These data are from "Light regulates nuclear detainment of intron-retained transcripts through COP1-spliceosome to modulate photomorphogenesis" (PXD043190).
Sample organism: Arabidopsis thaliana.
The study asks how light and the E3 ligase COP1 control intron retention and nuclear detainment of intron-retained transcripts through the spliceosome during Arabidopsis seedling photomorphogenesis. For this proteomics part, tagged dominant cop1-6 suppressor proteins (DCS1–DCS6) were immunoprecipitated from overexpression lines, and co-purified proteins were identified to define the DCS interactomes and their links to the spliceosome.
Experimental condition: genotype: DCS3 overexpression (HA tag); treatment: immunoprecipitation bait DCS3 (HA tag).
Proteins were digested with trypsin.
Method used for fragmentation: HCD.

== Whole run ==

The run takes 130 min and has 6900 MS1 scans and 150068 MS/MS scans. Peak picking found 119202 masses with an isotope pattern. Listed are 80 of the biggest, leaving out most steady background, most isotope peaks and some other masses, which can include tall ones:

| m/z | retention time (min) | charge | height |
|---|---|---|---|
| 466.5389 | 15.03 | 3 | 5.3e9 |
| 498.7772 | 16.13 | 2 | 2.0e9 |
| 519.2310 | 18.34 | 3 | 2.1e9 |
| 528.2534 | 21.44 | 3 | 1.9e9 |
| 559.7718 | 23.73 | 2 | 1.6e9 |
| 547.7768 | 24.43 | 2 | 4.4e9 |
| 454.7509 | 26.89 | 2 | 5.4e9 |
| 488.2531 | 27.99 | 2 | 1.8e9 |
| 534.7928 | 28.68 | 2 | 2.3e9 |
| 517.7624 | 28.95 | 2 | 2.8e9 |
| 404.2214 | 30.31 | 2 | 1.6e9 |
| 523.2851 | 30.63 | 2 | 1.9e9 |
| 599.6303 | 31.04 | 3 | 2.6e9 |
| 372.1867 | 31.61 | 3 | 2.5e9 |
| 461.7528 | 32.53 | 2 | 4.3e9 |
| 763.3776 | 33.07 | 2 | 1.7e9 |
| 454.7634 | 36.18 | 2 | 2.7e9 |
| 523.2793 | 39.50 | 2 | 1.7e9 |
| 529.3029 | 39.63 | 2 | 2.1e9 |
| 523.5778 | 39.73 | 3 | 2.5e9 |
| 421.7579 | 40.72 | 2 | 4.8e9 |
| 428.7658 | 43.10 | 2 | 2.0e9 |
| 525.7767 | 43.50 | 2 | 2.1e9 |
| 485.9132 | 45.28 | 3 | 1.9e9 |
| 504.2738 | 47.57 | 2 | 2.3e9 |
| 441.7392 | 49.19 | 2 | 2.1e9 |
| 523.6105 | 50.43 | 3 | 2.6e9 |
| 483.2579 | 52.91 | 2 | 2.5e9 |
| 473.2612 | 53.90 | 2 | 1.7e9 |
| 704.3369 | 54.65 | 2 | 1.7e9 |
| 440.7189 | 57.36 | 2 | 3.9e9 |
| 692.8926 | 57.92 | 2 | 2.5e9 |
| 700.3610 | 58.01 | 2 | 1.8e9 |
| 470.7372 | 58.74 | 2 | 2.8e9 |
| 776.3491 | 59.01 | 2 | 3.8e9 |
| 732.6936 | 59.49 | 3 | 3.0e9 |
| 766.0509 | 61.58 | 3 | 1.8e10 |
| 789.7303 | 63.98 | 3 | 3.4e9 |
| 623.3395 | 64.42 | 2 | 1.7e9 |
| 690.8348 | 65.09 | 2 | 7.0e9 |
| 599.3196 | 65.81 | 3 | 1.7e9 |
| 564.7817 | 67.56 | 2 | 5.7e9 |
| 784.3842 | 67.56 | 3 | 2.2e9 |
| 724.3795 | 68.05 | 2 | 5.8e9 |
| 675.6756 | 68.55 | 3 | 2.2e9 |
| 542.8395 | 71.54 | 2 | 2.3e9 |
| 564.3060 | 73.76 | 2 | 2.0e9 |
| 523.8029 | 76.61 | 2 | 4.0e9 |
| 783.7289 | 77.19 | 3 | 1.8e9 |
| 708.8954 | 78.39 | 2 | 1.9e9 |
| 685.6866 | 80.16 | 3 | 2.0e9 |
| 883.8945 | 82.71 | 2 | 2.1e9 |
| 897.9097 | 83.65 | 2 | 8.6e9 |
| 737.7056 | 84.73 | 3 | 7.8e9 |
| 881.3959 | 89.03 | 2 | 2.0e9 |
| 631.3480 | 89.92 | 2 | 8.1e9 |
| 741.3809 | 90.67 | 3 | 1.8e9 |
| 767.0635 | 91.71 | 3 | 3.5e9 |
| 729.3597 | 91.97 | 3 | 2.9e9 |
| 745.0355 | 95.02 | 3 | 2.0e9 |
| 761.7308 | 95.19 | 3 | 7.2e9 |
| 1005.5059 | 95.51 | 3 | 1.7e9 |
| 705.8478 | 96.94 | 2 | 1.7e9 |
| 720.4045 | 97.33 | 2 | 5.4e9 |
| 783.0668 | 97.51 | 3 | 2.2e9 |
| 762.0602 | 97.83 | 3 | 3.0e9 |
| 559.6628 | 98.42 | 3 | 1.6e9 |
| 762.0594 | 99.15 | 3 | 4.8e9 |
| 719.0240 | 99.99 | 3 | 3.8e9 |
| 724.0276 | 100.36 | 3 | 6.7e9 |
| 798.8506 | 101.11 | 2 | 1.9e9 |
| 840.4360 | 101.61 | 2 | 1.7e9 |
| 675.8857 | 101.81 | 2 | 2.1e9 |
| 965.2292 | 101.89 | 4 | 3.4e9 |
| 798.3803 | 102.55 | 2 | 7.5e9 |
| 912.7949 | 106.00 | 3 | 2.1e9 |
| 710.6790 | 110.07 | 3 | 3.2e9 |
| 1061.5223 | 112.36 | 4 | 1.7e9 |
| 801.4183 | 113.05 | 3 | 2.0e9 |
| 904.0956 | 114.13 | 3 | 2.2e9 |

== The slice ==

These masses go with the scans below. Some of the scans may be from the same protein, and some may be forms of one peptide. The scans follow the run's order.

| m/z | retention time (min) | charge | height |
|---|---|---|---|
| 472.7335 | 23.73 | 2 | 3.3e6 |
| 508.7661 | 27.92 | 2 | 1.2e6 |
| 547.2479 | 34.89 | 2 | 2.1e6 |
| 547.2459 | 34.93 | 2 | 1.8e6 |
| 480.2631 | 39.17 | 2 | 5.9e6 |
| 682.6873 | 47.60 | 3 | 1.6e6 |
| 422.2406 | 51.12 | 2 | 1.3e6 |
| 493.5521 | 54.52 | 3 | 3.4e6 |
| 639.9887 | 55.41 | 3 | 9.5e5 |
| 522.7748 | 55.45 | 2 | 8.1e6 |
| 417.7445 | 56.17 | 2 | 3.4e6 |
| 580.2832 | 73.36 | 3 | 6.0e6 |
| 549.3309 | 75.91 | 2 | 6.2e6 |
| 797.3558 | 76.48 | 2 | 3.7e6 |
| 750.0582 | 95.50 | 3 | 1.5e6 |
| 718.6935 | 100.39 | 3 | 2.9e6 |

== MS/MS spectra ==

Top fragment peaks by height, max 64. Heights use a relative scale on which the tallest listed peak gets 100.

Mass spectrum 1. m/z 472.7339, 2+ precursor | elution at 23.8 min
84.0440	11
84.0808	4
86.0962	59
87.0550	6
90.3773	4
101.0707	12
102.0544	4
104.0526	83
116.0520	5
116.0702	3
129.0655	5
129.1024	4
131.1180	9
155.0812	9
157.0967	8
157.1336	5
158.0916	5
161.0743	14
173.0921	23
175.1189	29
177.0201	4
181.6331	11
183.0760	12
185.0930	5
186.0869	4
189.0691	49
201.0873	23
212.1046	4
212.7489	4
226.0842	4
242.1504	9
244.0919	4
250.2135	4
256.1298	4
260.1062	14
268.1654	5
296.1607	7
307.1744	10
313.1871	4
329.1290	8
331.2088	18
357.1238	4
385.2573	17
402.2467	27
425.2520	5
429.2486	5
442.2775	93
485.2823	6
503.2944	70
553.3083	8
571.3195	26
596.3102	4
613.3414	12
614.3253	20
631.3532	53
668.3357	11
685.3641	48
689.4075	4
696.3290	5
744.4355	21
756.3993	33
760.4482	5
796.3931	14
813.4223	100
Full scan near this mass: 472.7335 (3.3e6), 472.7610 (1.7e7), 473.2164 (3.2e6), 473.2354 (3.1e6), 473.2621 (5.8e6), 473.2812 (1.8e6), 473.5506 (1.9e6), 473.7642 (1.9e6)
Assigned peaks: y1 +R 175.12, y3 +PI 385.26, y4 +G 442.28, y5 +E 571.32, y6 +N 685.36, y7 +A 756.40, y8 +G 813.42, b2 +MG 189.07, b3 +A 260.11, y1-NH3 158.09, y4-NH3 425.25, y5-H2O 553.31, y6-NH3 668.34, y8-NH3 796.39, b4-NH3 357.12, a2 161.07, internal-GA-CO 101.07, internal-GA 129.07, internal-GP 155.08, internal-AN 186.09, internal-NE-H2O 226.08, internal-NE 244.09, internal-GPI 268.17, E-H2O immonium 84.04, L/I immonium 86.10, N immonium 87.06, E immonium 102.05, M immonium 104.05
Best candidate: MGANEGPIR [near certain]
Protein: Patellin-4 (PATL4, Q94C59)
Further peaks fit a co-eluting peptide: EALQTAGVR (2+), giving b2 201.09, y3 331.21, y4 402.25, y5 503.29, y6 631.35, y7 744.44

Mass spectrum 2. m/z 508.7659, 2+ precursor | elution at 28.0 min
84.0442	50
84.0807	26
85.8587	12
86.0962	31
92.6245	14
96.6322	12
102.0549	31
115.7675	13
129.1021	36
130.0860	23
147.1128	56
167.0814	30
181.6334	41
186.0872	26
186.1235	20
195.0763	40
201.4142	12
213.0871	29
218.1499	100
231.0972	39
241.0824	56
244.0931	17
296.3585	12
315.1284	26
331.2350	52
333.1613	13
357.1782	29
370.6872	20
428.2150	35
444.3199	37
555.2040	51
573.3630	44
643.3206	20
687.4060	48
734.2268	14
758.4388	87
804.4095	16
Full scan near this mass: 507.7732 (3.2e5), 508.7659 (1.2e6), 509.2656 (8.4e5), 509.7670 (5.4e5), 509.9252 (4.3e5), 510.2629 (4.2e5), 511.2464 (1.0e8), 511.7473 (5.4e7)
Assigned peaks: y1 +K 147.11, y2 +A 218.15, y3 +I 331.24, y4 +I 444.32, y5 +E 573.36, y6 +N 687.41, y7 +A 758.44, y1-H2O 129.10, y1-NH3 130.09, b2-H2O 241.08, b5-H2O 555.20, a1 102.05, a2 231.10, internal-AN 186.09, internal-NE 244.09, internal-EAN 315.13, internal-NEI 357.18, internal-ANEI 428.22, E-H2O immonium 84.04, K-NH3 immonium 84.08, L/I immonium 86.10
Best candidate: EEANEIIAK [near certain]
Protein: Large ribosomal subunit protein bL12 C-terminal domain-containing protein (At3g06040, A0A384L0Y5)

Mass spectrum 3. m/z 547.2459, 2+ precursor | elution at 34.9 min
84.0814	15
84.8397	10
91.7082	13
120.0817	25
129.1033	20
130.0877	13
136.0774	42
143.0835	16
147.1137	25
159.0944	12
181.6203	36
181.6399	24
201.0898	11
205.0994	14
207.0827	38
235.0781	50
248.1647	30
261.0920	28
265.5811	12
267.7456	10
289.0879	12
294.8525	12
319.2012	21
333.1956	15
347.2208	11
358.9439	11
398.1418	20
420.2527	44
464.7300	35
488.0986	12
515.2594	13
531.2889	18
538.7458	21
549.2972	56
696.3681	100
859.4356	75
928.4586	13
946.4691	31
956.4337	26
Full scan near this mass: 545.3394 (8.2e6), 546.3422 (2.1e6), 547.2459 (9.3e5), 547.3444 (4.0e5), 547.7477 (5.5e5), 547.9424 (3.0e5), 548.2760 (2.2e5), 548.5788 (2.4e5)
Assigned peaks: y1 +K 147.11, y2 +T 248.16, y3 +A 319.20, y4 +T 420.25, y5 +E 549.30, y6 +F 696.37, y7 +Y 859.44, y8 +S 946.47, b2 +M[Oxidation]S 235.08, b3 +Y 398.14, y1-H2O 129.10, y1-NH3 130.09, y5-H2O 531.29, y8-H2O 928.46, y8-H2O^2+ 464.73, a2 207.08, precursor-CH4SO^2+ 515.26, precursor-NH3^2+ 538.75, K-NH3 immonium 84.08, F immonium 120.08, Y immonium 136.08
Best candidate: M[Oxidation]SYFETATK [near certain]
Protein: Protein MAEA homolog (MAEA, Q9M2V9)

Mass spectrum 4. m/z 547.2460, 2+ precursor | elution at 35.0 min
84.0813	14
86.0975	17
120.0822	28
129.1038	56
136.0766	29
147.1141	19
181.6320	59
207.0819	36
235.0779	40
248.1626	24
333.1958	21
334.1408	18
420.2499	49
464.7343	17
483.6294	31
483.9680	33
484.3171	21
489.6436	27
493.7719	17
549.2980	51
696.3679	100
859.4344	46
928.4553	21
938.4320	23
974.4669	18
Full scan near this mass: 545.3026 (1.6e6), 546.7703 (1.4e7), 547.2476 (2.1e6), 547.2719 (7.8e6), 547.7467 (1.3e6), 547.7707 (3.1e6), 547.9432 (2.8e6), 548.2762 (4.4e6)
Same precursor as scan 3 and at about the same time. Shared peaks include that scan's b2, y1, y2, y4, y5, y6 and y7.
Assigned peaks: y1 +K 147.11, y2 +T 248.16, y4 +TA 420.25, y5 +E 549.30, y6 +F 696.37, y7 +Y 859.43, b2 +M[Oxidation]S 235.08, y1-H2O 129.10, y8-H2O 928.46, y8-H2O^2+ 464.73, a2 207.08, K-NH3 immonium 84.08, F immonium 120.08, Y immonium 136.08
Best candidate: M[Oxidation]SYFETATK [near certain]
Protein: Protein MAEA homolog (MAEA, Q9M2V9)

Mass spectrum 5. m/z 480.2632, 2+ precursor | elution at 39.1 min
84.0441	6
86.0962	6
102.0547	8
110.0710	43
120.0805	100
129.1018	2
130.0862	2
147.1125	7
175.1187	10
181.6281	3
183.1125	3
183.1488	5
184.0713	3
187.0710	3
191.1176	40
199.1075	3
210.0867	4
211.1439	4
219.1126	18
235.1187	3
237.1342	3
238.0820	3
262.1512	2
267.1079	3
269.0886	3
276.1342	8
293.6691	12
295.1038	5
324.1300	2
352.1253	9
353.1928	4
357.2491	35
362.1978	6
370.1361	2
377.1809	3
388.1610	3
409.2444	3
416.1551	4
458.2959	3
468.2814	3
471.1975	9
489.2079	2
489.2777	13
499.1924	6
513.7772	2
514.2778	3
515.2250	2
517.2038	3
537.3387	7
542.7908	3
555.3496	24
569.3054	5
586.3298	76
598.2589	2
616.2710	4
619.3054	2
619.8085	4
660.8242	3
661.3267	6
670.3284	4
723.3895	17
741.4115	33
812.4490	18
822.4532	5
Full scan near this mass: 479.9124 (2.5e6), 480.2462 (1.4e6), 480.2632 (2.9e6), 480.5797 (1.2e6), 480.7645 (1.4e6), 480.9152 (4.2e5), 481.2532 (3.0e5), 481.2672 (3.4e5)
Assigned peaks: y1 +K 147.11, y3 +PI 357.25, y4 +T 458.30, y5 +P 555.35, y7 +GE 741.41, y8 +A 812.45, b2 +FA 219.11, b3 +G 276.13, y1-H2O 129.10, y1-NH3 130.09, y5-H2O 537.34, a2 191.12, internal-PI-CO 183.15, internal-GE 187.07, internal-PT 199.11, internal-PI 211.14, internal-PTPI 409.24, E-H2O immonium 84.04, L/I immonium 86.10, E immonium 102.05, F immonium 120.08
Best candidate: FAGEPTPIK [near certain]
Protein: Proteasome activator subunit 4 (PA200, F4JC97)

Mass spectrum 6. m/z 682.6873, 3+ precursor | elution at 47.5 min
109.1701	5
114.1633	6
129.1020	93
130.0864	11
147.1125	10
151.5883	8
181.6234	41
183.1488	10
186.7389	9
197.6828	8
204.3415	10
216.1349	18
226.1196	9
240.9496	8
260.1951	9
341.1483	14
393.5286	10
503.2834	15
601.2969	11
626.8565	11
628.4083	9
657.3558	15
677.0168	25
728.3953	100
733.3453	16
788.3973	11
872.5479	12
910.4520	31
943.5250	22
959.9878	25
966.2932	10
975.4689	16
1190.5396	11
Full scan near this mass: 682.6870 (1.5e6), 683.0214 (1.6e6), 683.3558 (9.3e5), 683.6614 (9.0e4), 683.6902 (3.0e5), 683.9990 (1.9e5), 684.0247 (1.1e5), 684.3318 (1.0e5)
Assigned peaks: y1 +K 147.11, y2 +L 260.20, y4 +DQ 503.28, y6 +PQ 728.40, y8 +SK 943.53, y11^2+ +LEQ 657.36, y13^2+ +FD 788.40, b6 733.35, b8 +LE 975.47, y1-H2O 129.10, y1-NH3 130.09, b5-NH3 601.30, precursor-NH3^3+ 677.02, internal-SK 216.13, internal-PQ 226.12
Best candidate: KVENFDLEQSKPQDQLK [near certain]
Protein: Protein REDUCED CHLOROPLAST COVERAGE 2 (REC2, F4JKH6)

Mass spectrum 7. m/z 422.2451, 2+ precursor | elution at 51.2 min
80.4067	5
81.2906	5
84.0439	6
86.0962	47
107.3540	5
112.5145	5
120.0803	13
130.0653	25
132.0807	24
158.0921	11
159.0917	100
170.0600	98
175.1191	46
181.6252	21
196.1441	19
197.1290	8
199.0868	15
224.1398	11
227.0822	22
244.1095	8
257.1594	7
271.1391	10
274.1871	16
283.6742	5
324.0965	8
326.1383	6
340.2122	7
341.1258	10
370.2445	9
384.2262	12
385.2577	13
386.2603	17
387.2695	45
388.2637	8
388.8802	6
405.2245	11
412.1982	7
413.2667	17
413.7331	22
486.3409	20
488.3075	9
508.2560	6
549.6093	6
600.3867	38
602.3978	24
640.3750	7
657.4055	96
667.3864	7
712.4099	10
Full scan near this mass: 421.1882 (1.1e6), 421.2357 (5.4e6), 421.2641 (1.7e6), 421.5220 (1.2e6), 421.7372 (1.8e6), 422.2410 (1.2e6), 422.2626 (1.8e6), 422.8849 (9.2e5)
Assigned peaks: y1 +R 175.12, y2 +V 274.19, y3 +L 387.27, y4 +V 486.34, y5 +N 600.39, y6 +G 657.41, b2 +WG 244.11, y1-NH3 158.09, y2-NH3 257.16, y3-NH3 370.24, y6-NH3 640.38, b3-NH3 341.13, precursor-NH3^2+ 413.73, internal-GNV 271.14, internal-GNVL 384.23, L/I immonium 86.10, W immonium 159.09
Best candidate: WGNVLVR [near certain]
Protein: Proteasome activator subunit 4 (PA200, F4JC97)

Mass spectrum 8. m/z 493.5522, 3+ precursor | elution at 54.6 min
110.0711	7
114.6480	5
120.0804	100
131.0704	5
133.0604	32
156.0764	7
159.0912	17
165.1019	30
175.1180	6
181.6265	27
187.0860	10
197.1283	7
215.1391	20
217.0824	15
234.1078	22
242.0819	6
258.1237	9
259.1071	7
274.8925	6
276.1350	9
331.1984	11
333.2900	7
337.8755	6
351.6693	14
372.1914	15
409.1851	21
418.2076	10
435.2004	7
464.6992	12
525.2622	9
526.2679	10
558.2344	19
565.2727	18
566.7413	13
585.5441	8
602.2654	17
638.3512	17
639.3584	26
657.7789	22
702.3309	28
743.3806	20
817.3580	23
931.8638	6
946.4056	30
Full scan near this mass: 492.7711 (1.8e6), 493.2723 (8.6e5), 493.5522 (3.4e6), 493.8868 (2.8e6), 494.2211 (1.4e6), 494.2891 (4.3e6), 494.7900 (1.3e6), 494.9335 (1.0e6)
Assigned peaks: y1 +R 175.12, y3 +NE 418.21, y4 +F 565.27, y5 +H 702.33, y5^2+ 351.67, y6 +D 817.36, y6^2+ 409.19, y7 +E 946.41, y8^2+ +W 566.74, y9^2+ +A 602.27, b2 +FQ 276.14, y7-H2O^2+ 464.70, y8-NH3^2+ 558.23, y10-NH3^2+ 657.78, b2-H2O 258.12, b2-NH3 259.11, H immonium 110.07, F immonium 120.08, W immonium 159.09
Best candidate: FQAWEDHFNER [near certain]
Protein: ABC transporter C family member 14 (ABCC14, Q9LZJ5)

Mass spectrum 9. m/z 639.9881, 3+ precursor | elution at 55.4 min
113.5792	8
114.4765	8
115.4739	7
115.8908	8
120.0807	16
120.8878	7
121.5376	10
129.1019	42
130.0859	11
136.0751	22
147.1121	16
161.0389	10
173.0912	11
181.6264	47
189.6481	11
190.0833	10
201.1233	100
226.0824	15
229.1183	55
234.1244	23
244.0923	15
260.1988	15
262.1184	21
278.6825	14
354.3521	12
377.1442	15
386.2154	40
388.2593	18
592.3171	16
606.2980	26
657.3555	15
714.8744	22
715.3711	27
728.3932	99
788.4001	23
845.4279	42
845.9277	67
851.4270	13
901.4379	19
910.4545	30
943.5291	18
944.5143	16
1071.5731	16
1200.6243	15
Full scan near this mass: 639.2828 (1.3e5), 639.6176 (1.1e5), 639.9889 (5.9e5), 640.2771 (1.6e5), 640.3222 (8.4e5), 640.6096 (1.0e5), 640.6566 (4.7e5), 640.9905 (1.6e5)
Relative to scan 6, this peptide measures about 128.10 Da lighter. The peaks in common include that scan's y1, y2, y6, y8, y11^2+ and y13^2+.
Assigned peaks: y1 +K 147.11, y2 +L 260.20, y3 +Q 388.26, y6 +PQD 728.39, y8 +SK 943.53, y9 +Q 1071.57, y10 +E 1200.62, y11^2+ +L 657.36, y12^2+ +D 714.87, y13^2+ +F 788.40, y14^2+ +N 845.43, b2 +VE 229.12, y1-H2O 129.10, y1-NH3 130.09, y15-NH3^2+ 901.44, a2 201.12, internal-EN-H2O 226.08, internal-NF-CO 234.12, internal-EN 244.09, internal-NF 262.12, internal-NFD 377.14, F immonium 120.08, y12^2+ 13C 715.37, y14^2+ 13C 845.93
Best candidate: VENFDLEQSKPQDQLK [near certain]
Protein: Protein REDUCED CHLOROPLAST COVERAGE 2 (REC2, F4JKH6)

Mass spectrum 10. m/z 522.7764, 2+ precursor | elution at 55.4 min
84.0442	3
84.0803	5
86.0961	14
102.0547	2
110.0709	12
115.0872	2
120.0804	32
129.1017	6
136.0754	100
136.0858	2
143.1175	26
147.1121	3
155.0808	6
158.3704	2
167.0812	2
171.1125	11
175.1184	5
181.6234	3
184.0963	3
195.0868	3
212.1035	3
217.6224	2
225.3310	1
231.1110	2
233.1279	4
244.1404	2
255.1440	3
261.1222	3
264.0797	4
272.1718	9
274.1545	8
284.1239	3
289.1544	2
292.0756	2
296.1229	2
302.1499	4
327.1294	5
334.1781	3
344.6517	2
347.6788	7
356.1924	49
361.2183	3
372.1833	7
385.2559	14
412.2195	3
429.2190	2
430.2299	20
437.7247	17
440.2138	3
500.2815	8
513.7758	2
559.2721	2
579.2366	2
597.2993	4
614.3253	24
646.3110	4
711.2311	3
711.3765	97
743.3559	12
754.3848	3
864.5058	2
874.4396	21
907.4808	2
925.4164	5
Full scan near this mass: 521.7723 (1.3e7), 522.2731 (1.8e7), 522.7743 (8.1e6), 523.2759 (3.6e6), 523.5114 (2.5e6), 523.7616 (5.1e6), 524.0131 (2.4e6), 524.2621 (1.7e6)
Assigned peaks: y1 +R 175.12, y2 +P 272.17, y3 +L 385.26, y4 +D 500.28, y5 +N 614.33, y6 +P 711.38, y6^2+ 356.19, y7 +Y 874.44, y7^2+ 437.72, b2 +GI 171.11, b3 +Y 334.18, y2-NH3 255.14, y5-NH3 597.30, y6-NH3^2+ 347.68, a2 143.12, precursor-H2O^2+ 513.78, internal-PN 212.10, internal-YP-CO 233.13, internal-YP 261.12, internal-PND 327.13, internal-PNDL 440.21, L/I immonium 86.10, Y immonium 136.08
Best candidate: GIYPNDLPR [near certain]
Protein: hypothetical protein (AXX17_At2g31170, A0A178VQZ0)

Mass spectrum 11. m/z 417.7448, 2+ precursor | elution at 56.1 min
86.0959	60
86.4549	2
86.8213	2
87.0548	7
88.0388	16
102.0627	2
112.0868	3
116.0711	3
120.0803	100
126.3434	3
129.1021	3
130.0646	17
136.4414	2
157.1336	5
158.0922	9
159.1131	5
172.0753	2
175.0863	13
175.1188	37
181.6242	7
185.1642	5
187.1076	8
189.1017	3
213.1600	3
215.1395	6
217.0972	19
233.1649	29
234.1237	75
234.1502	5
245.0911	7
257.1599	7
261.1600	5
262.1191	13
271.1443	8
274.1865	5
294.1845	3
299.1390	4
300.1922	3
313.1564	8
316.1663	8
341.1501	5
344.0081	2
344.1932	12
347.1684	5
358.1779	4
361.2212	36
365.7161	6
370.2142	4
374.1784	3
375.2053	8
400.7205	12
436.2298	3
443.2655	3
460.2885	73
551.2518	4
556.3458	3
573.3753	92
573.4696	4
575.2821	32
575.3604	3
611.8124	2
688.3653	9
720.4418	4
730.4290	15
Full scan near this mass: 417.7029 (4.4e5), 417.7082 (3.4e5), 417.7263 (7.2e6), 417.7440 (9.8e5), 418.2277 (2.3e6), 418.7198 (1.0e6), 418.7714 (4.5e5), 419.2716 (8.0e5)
Assigned peaks: y1 +R 175.12, y2 +V 274.19, y3 +S 361.22, y4 +V 460.29, y5 +L 573.38, y6 +F 720.44, b2 +NF 262.12, b3 +L 375.21, y1-NH3 158.09, y2-NH3 257.16, y3-NH3 344.19, y4-NH3 443.27, y5-NH3 556.35, b2-NH3 245.09, b3-NH3 358.18, a1 87.05, a2 234.12, internal-VS-CO 159.11, internal-LV-CO 185.16, internal-VS 187.11, internal-LV 213.16, internal-FL-CO 233.16, internal-FL 261.16, internal-LVS 300.19, L/I immonium 86.10, R-NH3 immonium 112.09, F immonium 120.08
Best candidate: NFLVSVR [near certain]
Protein: SNF1-related protein kinase regulatory subunit gamma-1 (KING1, Q8LBB2)

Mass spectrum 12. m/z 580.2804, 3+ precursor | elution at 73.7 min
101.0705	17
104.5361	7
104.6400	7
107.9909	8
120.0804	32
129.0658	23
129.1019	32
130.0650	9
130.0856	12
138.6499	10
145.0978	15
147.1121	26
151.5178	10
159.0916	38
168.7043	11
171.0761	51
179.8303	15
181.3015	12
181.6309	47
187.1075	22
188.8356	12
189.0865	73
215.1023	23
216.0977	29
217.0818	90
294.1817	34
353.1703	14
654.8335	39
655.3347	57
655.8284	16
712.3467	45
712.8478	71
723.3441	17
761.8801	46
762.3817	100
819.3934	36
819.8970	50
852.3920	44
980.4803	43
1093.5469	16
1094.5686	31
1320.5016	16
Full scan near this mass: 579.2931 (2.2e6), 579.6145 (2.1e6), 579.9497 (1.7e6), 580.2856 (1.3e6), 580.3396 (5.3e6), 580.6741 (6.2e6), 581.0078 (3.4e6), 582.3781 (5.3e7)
Assigned peaks: y1 +K 147.11, y2 +F 294.18, y5 +ENW 723.34, y6 +E 852.39, y7 +K 980.48, y10^2+ +SQL 654.83, y11^2+ +D 712.35, y12^2+ +V 761.88, y13^2+ +D 819.39, b2 +TD 217.08, y1-H2O 129.10, y1-NH3 130.09, y5-H2O^2+ 353.17, a2 189.09, internal-DV-CO 187.11, internal-DV 215.10, internal-SQ 216.10, Q immonium 101.07, F immonium 120.08, W immonium 159.09, y10^2+ 13C 655.33, y11^2+ 13C 712.85, y13^2+ 13C 819.90
Best candidate: TDVDSQLKEENWFK [near certain]
Protein: Proteasome activator subunit 4 (PA200, F4JC97)

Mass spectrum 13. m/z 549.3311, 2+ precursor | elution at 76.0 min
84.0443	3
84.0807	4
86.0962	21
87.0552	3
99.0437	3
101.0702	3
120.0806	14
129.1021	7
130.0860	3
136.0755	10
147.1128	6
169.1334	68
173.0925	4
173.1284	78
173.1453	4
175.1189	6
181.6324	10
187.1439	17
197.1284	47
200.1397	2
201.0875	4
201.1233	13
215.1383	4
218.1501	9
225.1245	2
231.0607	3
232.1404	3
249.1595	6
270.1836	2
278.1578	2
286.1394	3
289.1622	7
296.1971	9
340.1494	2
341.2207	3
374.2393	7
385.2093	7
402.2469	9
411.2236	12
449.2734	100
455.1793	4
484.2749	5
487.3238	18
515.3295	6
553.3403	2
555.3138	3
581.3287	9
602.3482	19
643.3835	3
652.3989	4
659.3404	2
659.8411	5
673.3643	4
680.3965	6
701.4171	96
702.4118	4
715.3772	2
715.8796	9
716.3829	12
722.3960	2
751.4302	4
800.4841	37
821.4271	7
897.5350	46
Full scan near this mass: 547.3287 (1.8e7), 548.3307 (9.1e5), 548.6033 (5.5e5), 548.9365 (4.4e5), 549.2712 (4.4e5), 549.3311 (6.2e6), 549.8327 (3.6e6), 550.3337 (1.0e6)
Assigned peaks: y1 +K 147.11, y2 +A 218.15, y4 +GV 374.24, y5 +L 487.32, y6 +D 602.35, y7 +V 701.42, y8 +V 800.48, y9 +P 897.54, y9^2+ 449.27, b2 +SI 201.12, y1-H2O 129.10, y1-NH3 130.09, y2-H2O 200.14, a2 173.13, a3 270.18, internal-PV-CO 169.13, internal-PV 197.13, internal-DLG 286.14, internal-PVV 296.20, internal-LGVA 341.22, internal-VDLG 385.21, internal-PVVD 411.22, internal-PVVDLG 581.33, K-NH3 immonium 84.08, L/I immonium 86.10
Best candidate: SIPVVDLGVAK [near certain]
Protein: SNF1-related protein kinase regulatory subunit gamma-1 (KING1, Q8LBB2)

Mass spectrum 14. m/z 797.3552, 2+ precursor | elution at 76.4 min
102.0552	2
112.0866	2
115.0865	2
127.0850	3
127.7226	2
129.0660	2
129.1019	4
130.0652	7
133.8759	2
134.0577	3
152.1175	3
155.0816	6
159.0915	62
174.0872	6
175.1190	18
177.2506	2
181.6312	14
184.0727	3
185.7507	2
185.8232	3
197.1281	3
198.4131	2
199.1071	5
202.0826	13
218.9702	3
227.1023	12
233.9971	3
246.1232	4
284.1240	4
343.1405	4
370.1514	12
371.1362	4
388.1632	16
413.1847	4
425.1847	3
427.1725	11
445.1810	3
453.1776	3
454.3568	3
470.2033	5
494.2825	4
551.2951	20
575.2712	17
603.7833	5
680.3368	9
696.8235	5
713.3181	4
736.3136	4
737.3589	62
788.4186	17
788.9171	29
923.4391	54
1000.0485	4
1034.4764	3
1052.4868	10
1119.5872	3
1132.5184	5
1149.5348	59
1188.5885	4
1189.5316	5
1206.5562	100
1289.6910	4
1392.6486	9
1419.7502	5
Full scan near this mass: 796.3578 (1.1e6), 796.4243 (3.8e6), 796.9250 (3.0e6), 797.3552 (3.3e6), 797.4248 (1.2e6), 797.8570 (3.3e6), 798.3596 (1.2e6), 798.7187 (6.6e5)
Assigned peaks: y1 +R 175.12, y5 551.30, y6 +E 680.34, y7 +G 737.36, y8 +W 923.44, y9 +E 1052.49, y10 +P 1149.53, y10^2+ 575.27, y11 +G 1206.56, y11^2+ 603.78, y12 +W 1392.65, y12^2+ 696.82, b2 +NS 202.08, b3 +W 388.16, b4 +G 445.18, y9-H2O 1034.48, y10-NH3 1132.52, y11-NH3 1189.53, b2-H2O 184.07, b3-H2O 370.15, b3-NH3 371.14, b4-H2O 427.17, a2 174.09, internal-GP 155.08, internal-PE-CO 199.11, internal-PE 227.10, internal-GPE 284.12, internal-PEW 413.18, internal-WGPE 470.20, E immonium 102.06, R-NH3 immonium 112.09, W immonium 159.09
Best candidate: NSWGPEWGEGGYVR [near certain]
Protein: KDEL-tailed cysteine endopeptidase CEP3 (CEP3, Q9STL5)

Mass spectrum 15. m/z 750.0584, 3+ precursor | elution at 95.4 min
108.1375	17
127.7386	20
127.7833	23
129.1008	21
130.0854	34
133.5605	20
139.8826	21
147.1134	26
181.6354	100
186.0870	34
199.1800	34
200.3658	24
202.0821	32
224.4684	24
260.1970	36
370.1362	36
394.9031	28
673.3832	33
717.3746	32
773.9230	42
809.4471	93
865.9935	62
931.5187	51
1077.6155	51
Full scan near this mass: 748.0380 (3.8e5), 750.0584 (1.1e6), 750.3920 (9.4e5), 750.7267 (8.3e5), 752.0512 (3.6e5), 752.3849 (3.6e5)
Assigned peaks: y1 +K 147.11, y2 +I 260.20, y6 673.38, y12^2+ 717.37, y13^2+ +I 773.92, y14^2+ +A 809.45, y15^2+ +L 865.99, y16^2+ +M 931.52, b2 +SN 202.08, y1-H2O 129.10, y1-NH3 130.09, b4-NH3 370.14, internal-GQ 186.09
Best candidate: SNGQMLAINEIFEKNPTTIK [very likely]
Protein: Large ribosomal subunit protein eL20w (RPL18AD, Q8L7K0) (or a close relative)

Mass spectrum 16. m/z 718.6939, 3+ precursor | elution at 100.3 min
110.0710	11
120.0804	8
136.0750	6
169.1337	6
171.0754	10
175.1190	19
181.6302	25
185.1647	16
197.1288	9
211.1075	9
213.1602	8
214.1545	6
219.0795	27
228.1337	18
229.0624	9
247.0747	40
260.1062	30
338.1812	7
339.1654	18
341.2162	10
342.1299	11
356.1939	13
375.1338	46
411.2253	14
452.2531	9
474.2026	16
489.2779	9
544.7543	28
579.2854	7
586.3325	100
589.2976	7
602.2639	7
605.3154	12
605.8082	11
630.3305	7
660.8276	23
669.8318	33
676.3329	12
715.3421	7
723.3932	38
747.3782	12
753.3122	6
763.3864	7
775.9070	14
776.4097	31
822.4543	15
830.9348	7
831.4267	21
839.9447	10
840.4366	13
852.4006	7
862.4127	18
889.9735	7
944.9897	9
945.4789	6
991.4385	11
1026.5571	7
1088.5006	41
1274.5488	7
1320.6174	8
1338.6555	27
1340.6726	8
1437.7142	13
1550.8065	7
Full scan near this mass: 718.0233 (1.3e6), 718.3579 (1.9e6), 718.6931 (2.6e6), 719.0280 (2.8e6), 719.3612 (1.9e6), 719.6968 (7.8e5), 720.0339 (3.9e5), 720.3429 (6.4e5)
Assigned peaks: y1 +R 175.12, y4 +WID 589.30, y5 +S 676.33, y6 +A 747.38, y7 +D 862.41, y8 +E 991.44, y9 +P 1088.50, y9^2+ 544.75, y11 +DA 1274.55, b2 +VL 213.16, a2 185.16
Best candidate: VLSAPVVDVDAPEDASWIDR [very likely]
Protein: SNF1-related protein kinase regulatory subunit gamma-1 (KING1, Q8LBB2)

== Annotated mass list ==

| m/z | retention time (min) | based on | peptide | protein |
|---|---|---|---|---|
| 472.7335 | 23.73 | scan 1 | MGANEGPIR | PATL4 |
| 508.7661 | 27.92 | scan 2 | EEANEIIAK | Large ribosomal subunit protein bL12 C-terminal domain-containing protein (A0A384L0Y5) |
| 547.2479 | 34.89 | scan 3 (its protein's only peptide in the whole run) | M[Oxidation]SYFETATK | MAEA (rests on one peptide) |
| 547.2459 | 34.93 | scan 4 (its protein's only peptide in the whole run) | M[Oxidation]SYFETATK | MAEA (rests on one peptide) |
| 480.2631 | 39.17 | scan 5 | FAGEPTPIK | PA200 |
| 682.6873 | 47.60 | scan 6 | KVENFDLEQSKPQDQLK | REC2 |
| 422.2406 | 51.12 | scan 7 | WGNVLVR | PA200 |
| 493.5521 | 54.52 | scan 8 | FQAWEDHFNER | ABCC14 |
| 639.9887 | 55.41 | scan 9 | VENFDLEQSKPQDQLK | REC2 |
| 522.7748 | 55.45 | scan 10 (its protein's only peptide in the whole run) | GIYPNDLPR | hypothetical protein (A0A178VQZ0) (rests on one peptide) |
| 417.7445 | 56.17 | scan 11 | NFLVSVR | KING1 |
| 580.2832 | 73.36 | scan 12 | TDVDSQLKEENWFK | PA200 |
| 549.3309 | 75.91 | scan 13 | SIPVVDLGVAK | KING1 |
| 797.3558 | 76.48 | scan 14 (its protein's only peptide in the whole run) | NSWGPEWGEGGYVR | CEP3 (rests on one peptide) |
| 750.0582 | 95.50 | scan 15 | SNGQMLAINEIFEKNPTTIK | RPL18AD (or a close relative) |
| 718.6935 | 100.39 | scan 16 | VLSAPVVDVDAPEDASWIDR | KING1 |

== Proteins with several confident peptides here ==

- Scans 5, 7 and 12: 3 peptides of Proteasome activator subunit 4 (PA200, F4JC97). These scans cover residues 91-97, 1494-1507 and 1759-1767 of its 1811 residues.
- Scans 6 and 9: 2 peptides of Protein REDUCED CHLOROPLAST COVERAGE 2 (REC2, F4JKH6). These scans cover residues 1214-1230 of its 1819 residues.
- Scans 11, 13 and 16: 3 peptides of SNF1-related protein kinase regulatory subunit gamma-1 (KING1, Q8LBB2). These scans cover residues 90-109, 214-224 and 331-337 of its 424 residues.